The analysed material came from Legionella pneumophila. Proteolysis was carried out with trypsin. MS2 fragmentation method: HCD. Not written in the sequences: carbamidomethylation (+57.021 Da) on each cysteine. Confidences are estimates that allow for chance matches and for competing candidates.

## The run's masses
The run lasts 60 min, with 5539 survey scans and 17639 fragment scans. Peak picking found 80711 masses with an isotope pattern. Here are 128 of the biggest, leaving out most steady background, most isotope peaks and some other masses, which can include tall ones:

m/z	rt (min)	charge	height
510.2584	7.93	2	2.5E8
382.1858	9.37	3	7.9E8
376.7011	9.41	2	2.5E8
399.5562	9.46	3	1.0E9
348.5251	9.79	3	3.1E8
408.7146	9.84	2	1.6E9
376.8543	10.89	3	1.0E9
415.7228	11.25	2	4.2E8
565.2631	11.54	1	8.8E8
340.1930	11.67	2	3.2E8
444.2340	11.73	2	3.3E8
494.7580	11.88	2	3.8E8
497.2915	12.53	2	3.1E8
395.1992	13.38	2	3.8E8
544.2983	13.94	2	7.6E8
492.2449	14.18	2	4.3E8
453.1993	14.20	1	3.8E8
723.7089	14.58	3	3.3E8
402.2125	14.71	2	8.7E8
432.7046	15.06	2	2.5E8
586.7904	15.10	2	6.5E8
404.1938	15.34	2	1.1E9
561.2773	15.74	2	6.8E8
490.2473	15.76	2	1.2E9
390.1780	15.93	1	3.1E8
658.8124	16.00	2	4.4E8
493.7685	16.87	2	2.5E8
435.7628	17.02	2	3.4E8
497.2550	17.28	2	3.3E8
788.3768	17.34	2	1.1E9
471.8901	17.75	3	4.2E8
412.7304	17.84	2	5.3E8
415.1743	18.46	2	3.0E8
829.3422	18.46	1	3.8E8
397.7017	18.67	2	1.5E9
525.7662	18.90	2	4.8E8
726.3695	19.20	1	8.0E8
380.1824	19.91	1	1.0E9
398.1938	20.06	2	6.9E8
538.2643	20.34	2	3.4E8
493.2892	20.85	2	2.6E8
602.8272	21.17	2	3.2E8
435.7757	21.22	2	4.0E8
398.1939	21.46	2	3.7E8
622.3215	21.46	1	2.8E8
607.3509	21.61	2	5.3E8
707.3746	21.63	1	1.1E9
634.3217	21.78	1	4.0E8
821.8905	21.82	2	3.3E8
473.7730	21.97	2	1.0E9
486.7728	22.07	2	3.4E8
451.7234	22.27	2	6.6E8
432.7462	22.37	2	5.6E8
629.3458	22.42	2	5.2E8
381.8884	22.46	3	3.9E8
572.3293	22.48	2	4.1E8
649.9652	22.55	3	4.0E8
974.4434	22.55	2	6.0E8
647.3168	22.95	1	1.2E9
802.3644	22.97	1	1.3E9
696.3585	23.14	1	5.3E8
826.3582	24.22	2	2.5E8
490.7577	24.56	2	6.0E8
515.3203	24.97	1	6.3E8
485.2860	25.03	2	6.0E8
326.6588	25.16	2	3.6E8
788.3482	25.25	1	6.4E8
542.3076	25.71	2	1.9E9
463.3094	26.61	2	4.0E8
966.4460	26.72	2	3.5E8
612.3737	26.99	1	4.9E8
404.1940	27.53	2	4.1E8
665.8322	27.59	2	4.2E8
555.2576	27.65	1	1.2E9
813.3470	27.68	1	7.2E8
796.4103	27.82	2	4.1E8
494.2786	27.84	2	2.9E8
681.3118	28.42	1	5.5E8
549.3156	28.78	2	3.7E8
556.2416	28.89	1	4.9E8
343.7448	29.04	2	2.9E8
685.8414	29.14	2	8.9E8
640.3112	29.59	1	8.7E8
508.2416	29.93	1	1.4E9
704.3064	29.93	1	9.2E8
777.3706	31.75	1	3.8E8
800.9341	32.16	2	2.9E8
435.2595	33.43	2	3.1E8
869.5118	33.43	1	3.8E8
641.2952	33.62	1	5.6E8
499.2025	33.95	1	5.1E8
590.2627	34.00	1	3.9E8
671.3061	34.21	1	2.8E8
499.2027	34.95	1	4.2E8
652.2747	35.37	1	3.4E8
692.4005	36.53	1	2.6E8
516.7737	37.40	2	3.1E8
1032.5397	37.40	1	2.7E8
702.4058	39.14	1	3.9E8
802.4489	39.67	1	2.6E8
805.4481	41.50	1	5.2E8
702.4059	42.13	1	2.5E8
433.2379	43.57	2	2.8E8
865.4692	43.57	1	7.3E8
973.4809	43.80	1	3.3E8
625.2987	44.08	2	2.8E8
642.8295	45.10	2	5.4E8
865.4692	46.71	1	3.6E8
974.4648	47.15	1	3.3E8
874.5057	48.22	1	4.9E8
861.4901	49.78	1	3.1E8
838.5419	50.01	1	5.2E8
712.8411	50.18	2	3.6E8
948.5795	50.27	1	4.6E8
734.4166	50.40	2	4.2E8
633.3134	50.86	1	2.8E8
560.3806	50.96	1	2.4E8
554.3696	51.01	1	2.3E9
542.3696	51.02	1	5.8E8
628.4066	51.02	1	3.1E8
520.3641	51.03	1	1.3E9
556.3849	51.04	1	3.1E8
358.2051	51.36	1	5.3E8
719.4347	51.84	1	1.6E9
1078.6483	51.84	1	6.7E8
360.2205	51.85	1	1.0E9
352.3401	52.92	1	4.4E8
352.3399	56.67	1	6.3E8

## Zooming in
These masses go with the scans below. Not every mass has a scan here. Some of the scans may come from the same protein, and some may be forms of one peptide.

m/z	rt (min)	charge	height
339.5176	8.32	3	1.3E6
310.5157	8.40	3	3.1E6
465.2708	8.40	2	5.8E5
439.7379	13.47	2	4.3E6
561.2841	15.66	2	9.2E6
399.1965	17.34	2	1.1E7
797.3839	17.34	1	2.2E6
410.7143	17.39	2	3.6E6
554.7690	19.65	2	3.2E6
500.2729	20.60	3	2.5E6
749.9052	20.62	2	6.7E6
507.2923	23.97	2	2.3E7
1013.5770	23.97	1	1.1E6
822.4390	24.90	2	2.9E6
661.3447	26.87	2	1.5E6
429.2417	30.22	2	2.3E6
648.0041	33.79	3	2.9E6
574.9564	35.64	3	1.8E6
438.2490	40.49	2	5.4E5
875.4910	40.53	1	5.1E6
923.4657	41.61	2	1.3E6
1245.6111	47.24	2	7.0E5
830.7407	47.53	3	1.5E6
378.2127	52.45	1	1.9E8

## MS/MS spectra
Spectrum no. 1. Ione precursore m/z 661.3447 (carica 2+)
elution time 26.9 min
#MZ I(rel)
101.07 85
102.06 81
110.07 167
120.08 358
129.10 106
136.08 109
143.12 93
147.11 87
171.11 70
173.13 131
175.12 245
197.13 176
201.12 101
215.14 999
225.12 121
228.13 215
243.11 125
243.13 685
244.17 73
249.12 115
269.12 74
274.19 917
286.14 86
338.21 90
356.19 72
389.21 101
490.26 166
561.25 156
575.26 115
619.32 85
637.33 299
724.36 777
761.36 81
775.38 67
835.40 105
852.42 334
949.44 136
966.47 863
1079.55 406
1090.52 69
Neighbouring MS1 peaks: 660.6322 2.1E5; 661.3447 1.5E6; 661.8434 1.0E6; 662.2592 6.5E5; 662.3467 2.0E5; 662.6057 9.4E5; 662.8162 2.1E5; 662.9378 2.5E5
Explained peaks: 101.07 -> imm Q | 102.06 -> a1 | 120.08 -> imm F | 175.12 -> y1 | 215.14 -> a2 | 225.12 -> b2-H2O | 228.13 -> internal-IN | 243.11 -> internal-NQ | 243.13 -> b2 | 249.12 -> internal-FT | 274.19 -> y2 | 338.21 -> b3-H2O | 356.19 -> internal-INQ | 389.21 -> y3 | 490.26 -> y4 | 619.32 -> y5-H2O | 637.33 -> y5 | 724.36 -> y6 | 835.40 -> y7-NH3 | 852.42 -> y7 | 949.44 -> y8-NH3 | 966.47 -> y8 | 1079.55 -> y9
Call: EIINQSFTDVR
P(correct): 0.99

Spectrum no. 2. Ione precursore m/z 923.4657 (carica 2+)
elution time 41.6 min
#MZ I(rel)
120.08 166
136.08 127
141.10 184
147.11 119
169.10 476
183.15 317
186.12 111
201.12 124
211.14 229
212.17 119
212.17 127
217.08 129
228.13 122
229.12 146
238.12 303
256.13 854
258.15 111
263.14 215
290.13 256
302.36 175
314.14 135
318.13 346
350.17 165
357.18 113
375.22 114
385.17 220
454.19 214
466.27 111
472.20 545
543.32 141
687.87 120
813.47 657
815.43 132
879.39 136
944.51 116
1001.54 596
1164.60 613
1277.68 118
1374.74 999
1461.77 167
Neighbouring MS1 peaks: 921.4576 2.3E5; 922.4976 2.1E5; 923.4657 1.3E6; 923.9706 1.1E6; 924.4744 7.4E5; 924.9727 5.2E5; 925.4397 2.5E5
Explained peaks: 136.08 -> imm Y | 141.10 -> internal-PA-CO | 147.11 -> y1 | 169.10 -> internal-PA | 183.15 -> internal-PI-CO | 201.12 -> internal-EV-CO | 211.14 -> internal-PI | 217.08 -> b2 | 229.12 -> internal-EV | 238.12 -> internal-PAS-H2O | 256.13 -> internal-PAS | 258.15 -> y2-H2O | 314.14 -> b3 | 357.18 -> a4 | 375.22 -> y3 | 385.17 -> b4 | 454.19 -> b5-H2O | 466.27 -> internal-PASPI | 472.20 -> b5 | 687.87 -> y12(2+) | 813.47 -> y7 | 815.43 -> y15(2+) | 944.51 -> y8 | 1001.54 -> y9 | 1164.60 -> y10 | 1277.68 -> y11 | 1374.74 -> y12 | 1461.77 -> y13
Call: TDPASPIYGMPVLEVEK
P(correct): 0.90

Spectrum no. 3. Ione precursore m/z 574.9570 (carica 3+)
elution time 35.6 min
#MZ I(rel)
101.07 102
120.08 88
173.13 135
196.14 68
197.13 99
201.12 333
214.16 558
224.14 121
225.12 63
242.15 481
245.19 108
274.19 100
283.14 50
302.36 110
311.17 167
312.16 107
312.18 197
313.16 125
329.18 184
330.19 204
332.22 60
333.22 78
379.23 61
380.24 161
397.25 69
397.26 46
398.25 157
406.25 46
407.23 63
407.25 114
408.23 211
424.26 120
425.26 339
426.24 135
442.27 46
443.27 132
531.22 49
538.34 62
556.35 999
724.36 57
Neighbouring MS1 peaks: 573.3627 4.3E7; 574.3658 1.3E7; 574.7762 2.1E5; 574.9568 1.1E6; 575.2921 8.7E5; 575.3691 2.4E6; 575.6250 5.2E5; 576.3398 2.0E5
Explained peaks: 101.07 -> imm Q | 120.08 -> imm F | 274.19 -> y2 | 531.22 -> b4 | 724.36 -> y6
Call: CQIEIINQSFTDVR
P(correct): 0.45

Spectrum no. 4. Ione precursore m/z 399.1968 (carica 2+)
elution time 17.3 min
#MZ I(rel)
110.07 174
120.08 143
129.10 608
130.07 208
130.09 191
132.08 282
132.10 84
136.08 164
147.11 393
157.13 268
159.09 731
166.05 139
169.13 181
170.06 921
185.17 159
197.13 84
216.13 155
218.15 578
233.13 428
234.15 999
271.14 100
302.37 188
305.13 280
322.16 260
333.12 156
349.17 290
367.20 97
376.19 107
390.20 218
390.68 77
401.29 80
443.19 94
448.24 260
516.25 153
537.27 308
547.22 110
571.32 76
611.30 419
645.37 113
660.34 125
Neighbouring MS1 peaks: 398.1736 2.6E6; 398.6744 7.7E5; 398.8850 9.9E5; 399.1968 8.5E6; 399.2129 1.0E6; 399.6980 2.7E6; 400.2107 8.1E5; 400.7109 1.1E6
Explained peaks: 120.08 -> imm F | 129.10 -> y1-H2O | 130.09 -> y1-NH3 | 147.11 -> y1 | 197.13 -> b2-CH4SO | 218.15 -> y2 | 233.13 -> a2 | 367.20 -> p-CH4SO(2+) | 390.20 -> y4 | 390.68 -> p-NH3(2+) | 516.25 -> b5-CH4SO | 537.27 -> y5
Call: M[Oxidation]LFGDAK
P(correct): 0.99

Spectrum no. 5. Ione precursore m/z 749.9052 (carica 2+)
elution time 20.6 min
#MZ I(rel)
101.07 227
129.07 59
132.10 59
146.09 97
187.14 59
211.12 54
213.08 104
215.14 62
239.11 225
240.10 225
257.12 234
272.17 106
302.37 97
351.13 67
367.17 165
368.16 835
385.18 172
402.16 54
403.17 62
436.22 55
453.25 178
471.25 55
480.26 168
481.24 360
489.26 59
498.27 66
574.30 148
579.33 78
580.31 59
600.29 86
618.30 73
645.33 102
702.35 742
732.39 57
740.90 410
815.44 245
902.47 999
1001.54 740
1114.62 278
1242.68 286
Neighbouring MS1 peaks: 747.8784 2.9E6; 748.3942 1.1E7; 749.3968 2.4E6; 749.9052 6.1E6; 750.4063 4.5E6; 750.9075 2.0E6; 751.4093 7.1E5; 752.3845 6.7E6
Explained peaks: 101.07 -> a1 | 129.07 -> internal-GA | 239.11 -> b2-H2O | 240.10 -> b2-NH3 | 257.12 -> b2 | 272.17 -> y2 | 367.17 -> b3-H2O | 368.16 -> b3-NH3 | 385.18 -> b3 | 480.26 -> b4-H2O | 481.24 -> b4-NH3 | 498.27 -> b4 | 574.30 -> y5 | 579.33 -> b5-H2O | 580.31 -> b5-NH3 | 645.33 -> y6 | 702.35 -> y7 | 740.90 -> p-H2O(2+) | 815.44 -> y8 | 902.47 -> y9 | 1001.54 -> y10 | 1114.62 -> y11 | 1242.68 -> y12
Call: QQQIVSIGASTNPR
P(correct): 0.99

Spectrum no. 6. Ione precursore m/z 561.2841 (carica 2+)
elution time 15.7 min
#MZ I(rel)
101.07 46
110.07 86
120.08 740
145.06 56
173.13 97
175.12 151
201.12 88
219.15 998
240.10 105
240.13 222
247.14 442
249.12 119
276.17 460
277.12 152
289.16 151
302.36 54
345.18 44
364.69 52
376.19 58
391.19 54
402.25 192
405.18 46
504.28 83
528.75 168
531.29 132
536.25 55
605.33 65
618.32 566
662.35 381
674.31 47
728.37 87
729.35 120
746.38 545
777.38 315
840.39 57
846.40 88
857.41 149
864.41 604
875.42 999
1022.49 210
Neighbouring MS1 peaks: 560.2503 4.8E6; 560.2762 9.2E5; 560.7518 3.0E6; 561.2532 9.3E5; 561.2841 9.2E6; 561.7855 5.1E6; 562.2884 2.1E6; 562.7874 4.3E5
Explained peaks: 101.07 -> imm Q | 120.08 -> imm F | 175.12 -> y1 | 219.15 -> a2 | 247.14 -> b2 | 249.12 -> internal-FE-CO | 277.12 -> internal-FE | 289.16 -> y2 | 364.69 -> y6-H2O(2+) | 376.19 -> b3 | 402.25 -> y3 | 405.18 -> internal-FEQ | 531.29 -> y4 | 618.32 -> y5 | 728.37 -> y6-H2O | 729.35 -> y6-NH3 | 746.38 -> y6 | 857.41 -> y7-H2O | 875.42 -> y7 | 1022.49 -> y8
Call: VFEQSEINR
P(correct): 0.99

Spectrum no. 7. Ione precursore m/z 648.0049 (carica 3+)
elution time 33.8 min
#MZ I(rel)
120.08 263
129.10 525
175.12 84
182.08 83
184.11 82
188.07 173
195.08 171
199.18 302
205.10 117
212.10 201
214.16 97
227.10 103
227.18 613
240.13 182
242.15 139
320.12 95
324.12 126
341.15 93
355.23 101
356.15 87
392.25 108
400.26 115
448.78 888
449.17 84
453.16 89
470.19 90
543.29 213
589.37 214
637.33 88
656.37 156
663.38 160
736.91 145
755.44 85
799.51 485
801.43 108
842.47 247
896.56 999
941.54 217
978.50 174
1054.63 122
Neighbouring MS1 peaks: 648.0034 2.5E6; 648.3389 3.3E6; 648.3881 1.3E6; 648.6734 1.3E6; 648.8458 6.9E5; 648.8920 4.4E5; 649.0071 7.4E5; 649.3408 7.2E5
Explained peaks: 120.08 -> imm F | 175.12 -> y1 | 184.11 -> a2 | 195.08 -> b2-NH3 | 199.18 -> internal-LI-CO | 205.10 -> internal-FG | 212.10 -> b2 | 227.10 -> internal-PE | 227.18 -> internal-LI | 320.12 -> internal-FGD | 324.12 -> b3-NH3 | 341.15 -> b3 | 356.15 -> internal-PEE | 400.26 -> y7(2+) | 448.78 -> y8(2+) | 449.17 -> internal-EFGD | 453.16 -> b4-NH3 | 470.19 -> b4 | 589.37 -> y5 | 663.38 -> y12(2+) | 736.91 -> y13(2+) | 799.51 -> y7 | 801.43 -> y14(2+) | 896.56 -> y8
Call: NPEEFGDEKPPITSLIR
P(correct): 0.99

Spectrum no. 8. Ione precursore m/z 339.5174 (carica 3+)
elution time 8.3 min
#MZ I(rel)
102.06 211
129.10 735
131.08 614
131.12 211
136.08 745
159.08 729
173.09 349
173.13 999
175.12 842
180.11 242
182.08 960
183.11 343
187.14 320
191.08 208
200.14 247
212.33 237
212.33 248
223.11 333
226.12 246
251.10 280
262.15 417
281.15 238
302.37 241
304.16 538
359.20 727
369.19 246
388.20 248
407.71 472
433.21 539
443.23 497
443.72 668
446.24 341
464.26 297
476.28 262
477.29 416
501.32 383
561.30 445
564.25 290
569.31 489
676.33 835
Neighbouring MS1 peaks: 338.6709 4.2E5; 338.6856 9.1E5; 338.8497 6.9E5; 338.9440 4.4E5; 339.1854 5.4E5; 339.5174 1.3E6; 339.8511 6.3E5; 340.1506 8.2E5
Explained peaks: 102.06 -> imm E | 175.12 -> y1 | 281.15 -> y4(2+) | 304.16 -> y2 | 388.20 -> y6(2+) | 433.21 -> y3 | 443.23 -> y7-H2O(2+) | 443.72 -> y7-NH3(2+) | 561.30 -> y4 | 676.33 -> y5
Call: IQVDKEER
P(correct): 0.99

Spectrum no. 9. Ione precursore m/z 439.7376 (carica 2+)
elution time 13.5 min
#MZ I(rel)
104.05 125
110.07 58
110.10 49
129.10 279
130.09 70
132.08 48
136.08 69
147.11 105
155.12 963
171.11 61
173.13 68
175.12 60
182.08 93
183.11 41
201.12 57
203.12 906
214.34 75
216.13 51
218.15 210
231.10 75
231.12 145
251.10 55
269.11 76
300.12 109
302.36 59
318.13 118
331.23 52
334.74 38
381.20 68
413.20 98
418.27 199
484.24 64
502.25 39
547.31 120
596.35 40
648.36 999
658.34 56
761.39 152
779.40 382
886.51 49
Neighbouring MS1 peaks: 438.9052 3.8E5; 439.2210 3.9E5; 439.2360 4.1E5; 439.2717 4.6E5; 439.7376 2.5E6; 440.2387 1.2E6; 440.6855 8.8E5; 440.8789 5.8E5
Explained peaks: 104.05 -> imm M | 129.10 -> y1-H2O | 130.09 -> y1-NH3 | 147.11 -> y1 | 201.12 -> y2-NH3 | 203.12 -> a2 | 218.15 -> y2 | 231.10 -> internal-TE | 231.12 -> b2 | 300.12 -> internal-TES-H2O | 318.13 -> internal-TES | 331.23 -> y3 | 381.20 -> y7-H2O(2+) | 418.27 -> y4 | 547.31 -> y5 | 648.36 -> y6 | 761.39 -> y7-H2O | 779.40 -> y7
Call: VMTESIAK
P(correct): 0.99

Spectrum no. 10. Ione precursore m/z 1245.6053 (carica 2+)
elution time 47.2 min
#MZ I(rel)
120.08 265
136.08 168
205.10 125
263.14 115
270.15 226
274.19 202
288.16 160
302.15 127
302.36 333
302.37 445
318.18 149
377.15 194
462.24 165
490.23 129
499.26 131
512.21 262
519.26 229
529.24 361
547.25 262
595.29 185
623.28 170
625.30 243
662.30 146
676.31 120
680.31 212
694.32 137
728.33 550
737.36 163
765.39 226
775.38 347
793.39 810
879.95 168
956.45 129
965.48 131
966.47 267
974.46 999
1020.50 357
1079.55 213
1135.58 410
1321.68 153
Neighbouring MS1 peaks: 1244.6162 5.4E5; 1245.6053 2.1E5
Compared with scan 1, the neutral mass is about 1168.52 Da heavier. Shared peaks include scan 1's y2, y8 and y9.
Explained peaks: 120.08 -> imm F | 136.08 -> imm Y | 270.15 -> b3-H2O | 274.19 -> y2 | 288.16 -> b3 | 966.47 -> y8 | 1020.50 -> y17(2+) | 1079.55 -> y9 | 1321.68 -> y11
Call: SVTYPGYCQIEIINQSFTDVR
P(correct): 0.90

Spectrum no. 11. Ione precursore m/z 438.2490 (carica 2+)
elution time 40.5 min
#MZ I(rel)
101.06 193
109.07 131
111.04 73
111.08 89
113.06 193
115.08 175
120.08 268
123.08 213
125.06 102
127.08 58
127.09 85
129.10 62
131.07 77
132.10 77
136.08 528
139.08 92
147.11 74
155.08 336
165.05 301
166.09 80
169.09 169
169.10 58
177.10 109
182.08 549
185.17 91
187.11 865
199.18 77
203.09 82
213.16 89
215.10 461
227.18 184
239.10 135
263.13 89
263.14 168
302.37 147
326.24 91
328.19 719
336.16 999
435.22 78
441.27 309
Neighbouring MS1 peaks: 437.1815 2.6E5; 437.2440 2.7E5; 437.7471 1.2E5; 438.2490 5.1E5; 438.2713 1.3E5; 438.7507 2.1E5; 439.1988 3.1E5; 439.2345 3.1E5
Explained peaks: 127.09 -> internal-PG-CO | 136.08 -> imm Y | 155.08 -> internal-PG | 182.08 -> y1 | 185.17 -> internal-VI-CO | 187.11 -> a2 | 199.18 -> internal-II-CO | 213.16 -> internal-VI | 215.10 -> b2 | 227.18 -> internal-II | 239.10 -> y2 | 326.24 -> internal-VII | 328.19 -> b3 | 336.16 -> y3 | 435.22 -> y4 | 441.27 -> b4
Call: DVIIVPGY
P(correct): 0.99

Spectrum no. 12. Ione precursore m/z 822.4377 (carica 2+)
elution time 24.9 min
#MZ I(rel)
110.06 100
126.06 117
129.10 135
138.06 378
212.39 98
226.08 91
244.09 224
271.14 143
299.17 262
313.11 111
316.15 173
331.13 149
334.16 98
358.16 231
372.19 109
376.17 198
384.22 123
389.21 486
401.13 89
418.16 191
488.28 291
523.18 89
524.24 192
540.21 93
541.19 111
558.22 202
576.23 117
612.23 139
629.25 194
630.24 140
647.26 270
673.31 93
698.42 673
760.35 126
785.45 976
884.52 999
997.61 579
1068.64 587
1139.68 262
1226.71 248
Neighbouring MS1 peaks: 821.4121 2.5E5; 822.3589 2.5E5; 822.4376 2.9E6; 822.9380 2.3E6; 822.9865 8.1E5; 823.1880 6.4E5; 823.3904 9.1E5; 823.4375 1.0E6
Explained peaks: 129.10 -> y1-H2O | 226.08 -> internal-NE-H2O | 244.09 -> internal-NE | 313.11 -> internal-SNE-H2O | 331.13 -> internal-SNE | 372.19 -> y3-NH3 | 389.21 -> y3 | 401.13 -> b4-NH3 | 418.16 -> b4 | 488.28 -> y4 | 558.22 -> b6-H2O | 576.23 -> b6 | 629.25 -> b7-H2O | 630.24 -> b7-NH3 | 647.26 -> b7 | 698.42 -> y6 | 760.35 -> b8 | 785.45 -> y7 | 884.52 -> y8 | 997.61 -> y9 | 1068.64 -> y10 | 1139.68 -> y11 | 1226.71 -> y12
Call: SSNESAAIVSPIVNQK
P(correct): 0.99

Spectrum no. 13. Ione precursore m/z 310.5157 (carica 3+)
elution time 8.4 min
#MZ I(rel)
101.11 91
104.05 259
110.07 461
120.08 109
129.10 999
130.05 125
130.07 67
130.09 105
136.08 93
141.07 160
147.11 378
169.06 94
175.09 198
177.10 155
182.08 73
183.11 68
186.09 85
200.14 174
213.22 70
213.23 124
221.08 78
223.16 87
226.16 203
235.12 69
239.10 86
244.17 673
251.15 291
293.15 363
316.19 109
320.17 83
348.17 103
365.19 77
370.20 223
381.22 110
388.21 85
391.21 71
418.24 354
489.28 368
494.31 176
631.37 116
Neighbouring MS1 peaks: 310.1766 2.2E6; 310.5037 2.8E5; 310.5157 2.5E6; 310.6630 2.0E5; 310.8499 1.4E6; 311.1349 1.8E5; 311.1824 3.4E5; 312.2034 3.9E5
Explained peaks: 101.11 -> imm K | 110.07 -> imm H | 129.10 -> y1-H2O | 130.09 -> y1-NH3 | 147.11 -> y1 | 169.06 -> b2-NH3 | 186.09 -> b2 | 226.16 -> y2-H2O | 244.17 -> y2 | 316.19 -> y5(2+) | 365.19 -> internal-NLH | 381.22 -> y3 | 388.21 -> internal-HLH | 494.31 -> y4 | 631.37 -> y5
Call: ANLHLHPK
P(correct): 0.99

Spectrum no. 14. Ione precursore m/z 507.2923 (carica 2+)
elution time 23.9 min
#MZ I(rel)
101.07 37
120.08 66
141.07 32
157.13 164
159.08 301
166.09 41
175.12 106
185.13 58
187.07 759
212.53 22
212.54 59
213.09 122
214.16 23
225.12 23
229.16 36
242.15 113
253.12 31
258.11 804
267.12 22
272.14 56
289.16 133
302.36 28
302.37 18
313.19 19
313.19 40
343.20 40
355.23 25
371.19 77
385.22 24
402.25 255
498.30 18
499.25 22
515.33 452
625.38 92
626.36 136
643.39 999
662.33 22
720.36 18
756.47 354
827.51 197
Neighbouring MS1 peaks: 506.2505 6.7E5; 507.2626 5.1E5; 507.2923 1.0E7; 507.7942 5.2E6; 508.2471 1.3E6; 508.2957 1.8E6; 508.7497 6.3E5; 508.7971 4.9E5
Explained peaks: 101.07 -> imm Q | 157.13 -> internal-AI-CO | 159.08 -> a2 | 175.12 -> y1 | 185.13 -> internal-AI | 187.07 -> b2 | 214.16 -> internal-IQ-CO | 242.15 -> internal-IQ | 258.11 -> b3 | 272.14 -> y2-NH3 | 289.16 -> y2 | 313.19 -> internal-AIQ | 343.20 -> a4 | 355.23 -> internal-IQI | 371.19 -> b4 | 385.22 -> y3-NH3 | 402.25 -> y3 | 498.30 -> y4-NH3 | 499.25 -> b5 | 515.33 -> y4 | 626.36 -> y5-NH3 | 643.39 -> y5 | 756.47 -> y6 | 827.51 -> y7
Call: DAAIQIINR
P(correct): 0.99

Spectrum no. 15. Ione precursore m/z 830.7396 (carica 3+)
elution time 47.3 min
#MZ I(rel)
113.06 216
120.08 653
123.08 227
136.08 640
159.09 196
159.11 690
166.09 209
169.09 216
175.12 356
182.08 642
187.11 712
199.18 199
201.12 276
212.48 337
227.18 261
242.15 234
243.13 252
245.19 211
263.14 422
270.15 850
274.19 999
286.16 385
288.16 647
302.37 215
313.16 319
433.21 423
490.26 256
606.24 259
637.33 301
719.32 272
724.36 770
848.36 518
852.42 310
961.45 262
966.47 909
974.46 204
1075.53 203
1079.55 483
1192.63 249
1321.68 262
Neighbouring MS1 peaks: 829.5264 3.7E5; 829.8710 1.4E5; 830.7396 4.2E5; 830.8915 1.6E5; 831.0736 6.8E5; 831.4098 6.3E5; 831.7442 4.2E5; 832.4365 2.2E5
The same neutral mass as scan 10, in a different charge state and at about the same time. Shared peaks include scan 10's b3, y2, y8, y9 and y11.
Explained peaks: 120.08 -> imm F | 136.08 -> imm Y | 159.11 -> a2 | 175.12 -> y1 | 187.11 -> b2 | 199.18 -> internal-II-CO | 201.12 -> internal-VT | 227.18 -> internal-II | 242.15 -> internal-QI | 243.13 -> internal-IE | 270.15 -> b3-H2O | 274.19 -> y2 | 288.16 -> b3 | 433.21 -> b4-H2O | 490.26 -> y4 | 606.24 -> internal-PGYCQ | 637.33 -> y5 | 719.32 -> internal-PGYCQI | 724.36 -> y6 | 852.42 -> y7 | 966.47 -> y8 | 1079.55 -> y9 | 1192.63 -> y10 | 1321.68 -> y11
Call: SVTYPGYCQIEIINQSFTDVR
P(correct): 0.99

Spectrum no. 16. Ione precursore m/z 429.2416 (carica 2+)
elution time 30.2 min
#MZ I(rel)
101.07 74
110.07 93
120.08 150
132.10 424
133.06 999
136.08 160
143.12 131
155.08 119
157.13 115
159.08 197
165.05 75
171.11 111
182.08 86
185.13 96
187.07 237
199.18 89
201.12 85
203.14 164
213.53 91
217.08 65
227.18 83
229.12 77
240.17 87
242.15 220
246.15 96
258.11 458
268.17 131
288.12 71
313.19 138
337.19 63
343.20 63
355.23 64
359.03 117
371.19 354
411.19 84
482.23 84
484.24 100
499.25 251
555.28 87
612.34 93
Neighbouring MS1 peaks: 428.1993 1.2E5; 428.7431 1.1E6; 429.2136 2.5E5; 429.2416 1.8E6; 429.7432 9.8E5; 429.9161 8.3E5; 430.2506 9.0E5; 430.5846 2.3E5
Compared with scan 14, the neutral mass is about 156.10 Da lighter. Recurring here: scan 14's b2, b3, b4 and b5. Shifted by that mass: that scan's y2 to 133.06 (y1 here), y3 to 246.15 (y2 here).
Explained peaks: 101.07 -> imm Q | 133.06 -> y1 | 157.13 -> internal-AI-CO | 159.08 -> a2 | 185.13 -> internal-AI | 187.07 -> b2 | 199.18 -> internal-II-CO | 227.18 -> internal-II | 229.12 -> y2-NH3 | 242.15 -> internal-IQ | 246.15 -> y2 | 258.11 -> b3 | 313.19 -> internal-AIQ | 343.20 -> a4 | 355.23 -> internal-IQI | 371.19 -> b4 | 482.23 -> b5-NH3 | 499.25 -> b5 | 612.34 -> b6
Call: DAAIQIIN
P(correct): 0.99

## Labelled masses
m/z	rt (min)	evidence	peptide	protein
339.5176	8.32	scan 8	IQVDKEER	Ribonuclease G (A0AAN5PEY8)
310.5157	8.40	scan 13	ANLHLHPK	VirK protein (A0A0C9PG21)
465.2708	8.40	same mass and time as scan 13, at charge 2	ANLHLHPK	VirK protein (A0A0C9PG21)
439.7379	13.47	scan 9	VMTESIAK	pntB
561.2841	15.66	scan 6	VFEQSEINR	pntB
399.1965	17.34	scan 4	M[Oxidation]LFGDAK	pntB
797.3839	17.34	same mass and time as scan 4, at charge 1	M[Oxidation]LFGDAK	pntB
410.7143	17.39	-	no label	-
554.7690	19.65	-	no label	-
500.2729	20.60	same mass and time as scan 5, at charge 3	QQQIVSIGASTNPR	lptE
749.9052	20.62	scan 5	QQQIVSIGASTNPR	lptE
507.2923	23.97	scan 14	DAAIQIINR	lptE
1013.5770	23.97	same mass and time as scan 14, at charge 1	DAAIQIINR	lptE
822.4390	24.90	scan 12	SSNESAAIVSPIVNQK	HAAAP family serine/threonine permease (A0AAN5Q0Y8)
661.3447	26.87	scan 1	EIINQSFTDVR	VirK protein (A0A0C9PG21)
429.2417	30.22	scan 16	DAAIQIIN	lptE
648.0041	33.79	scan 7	NPEEFGDEKPPITSLIR	Ribonuclease G (A0AAN5PEY8)
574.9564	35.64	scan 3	CQIEIINQSFTDVR (only a guess)	VirK protein (A0A0C9PG21), if the peptide is right
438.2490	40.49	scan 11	DVIIVPGY	pntB
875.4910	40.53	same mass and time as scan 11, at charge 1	DVIIVPGY	pntB
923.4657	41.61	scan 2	TDPASPIYGMPVLEVEK	pntB
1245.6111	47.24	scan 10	SVTYPGYCQIEIINQSFTDVR	VirK protein (A0A0C9PG21)
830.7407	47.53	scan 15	SVTYPGYCQIEIINQSFTDVR	VirK protein (A0A0C9PG21)
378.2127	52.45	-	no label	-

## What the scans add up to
- Scans 1, 10, 13 and 15: 3 peptides of VirK protein (C3928_04335, A0A0C9PG21). These scans cover residues 21-28 and 40-60 of its 134 residues. Scan 3 may belong here too.
- Scans 2, 4, 6, 9 and 11: 5 peptides of NAD(P) transhydrogenase subunit beta (pntB, Q5ZX58). These scans cover residues 316-323, 377-385, 408-424 and 454-468 of its 473 residues.
- Scans 5, 14 and 16: 3 peptides of LPS-assembly lipoprotein LptE (lptE, A0A2S6EZ63). These scans cover residues 82-95 and 151-159 of its 163 residues.
- Scans 7 and 8: 2 peptides of Ribonuclease G (JBJ86_05475, A0AAN5PEY8). These scans cover residues 85-101 and 108-115 of its 667 residues.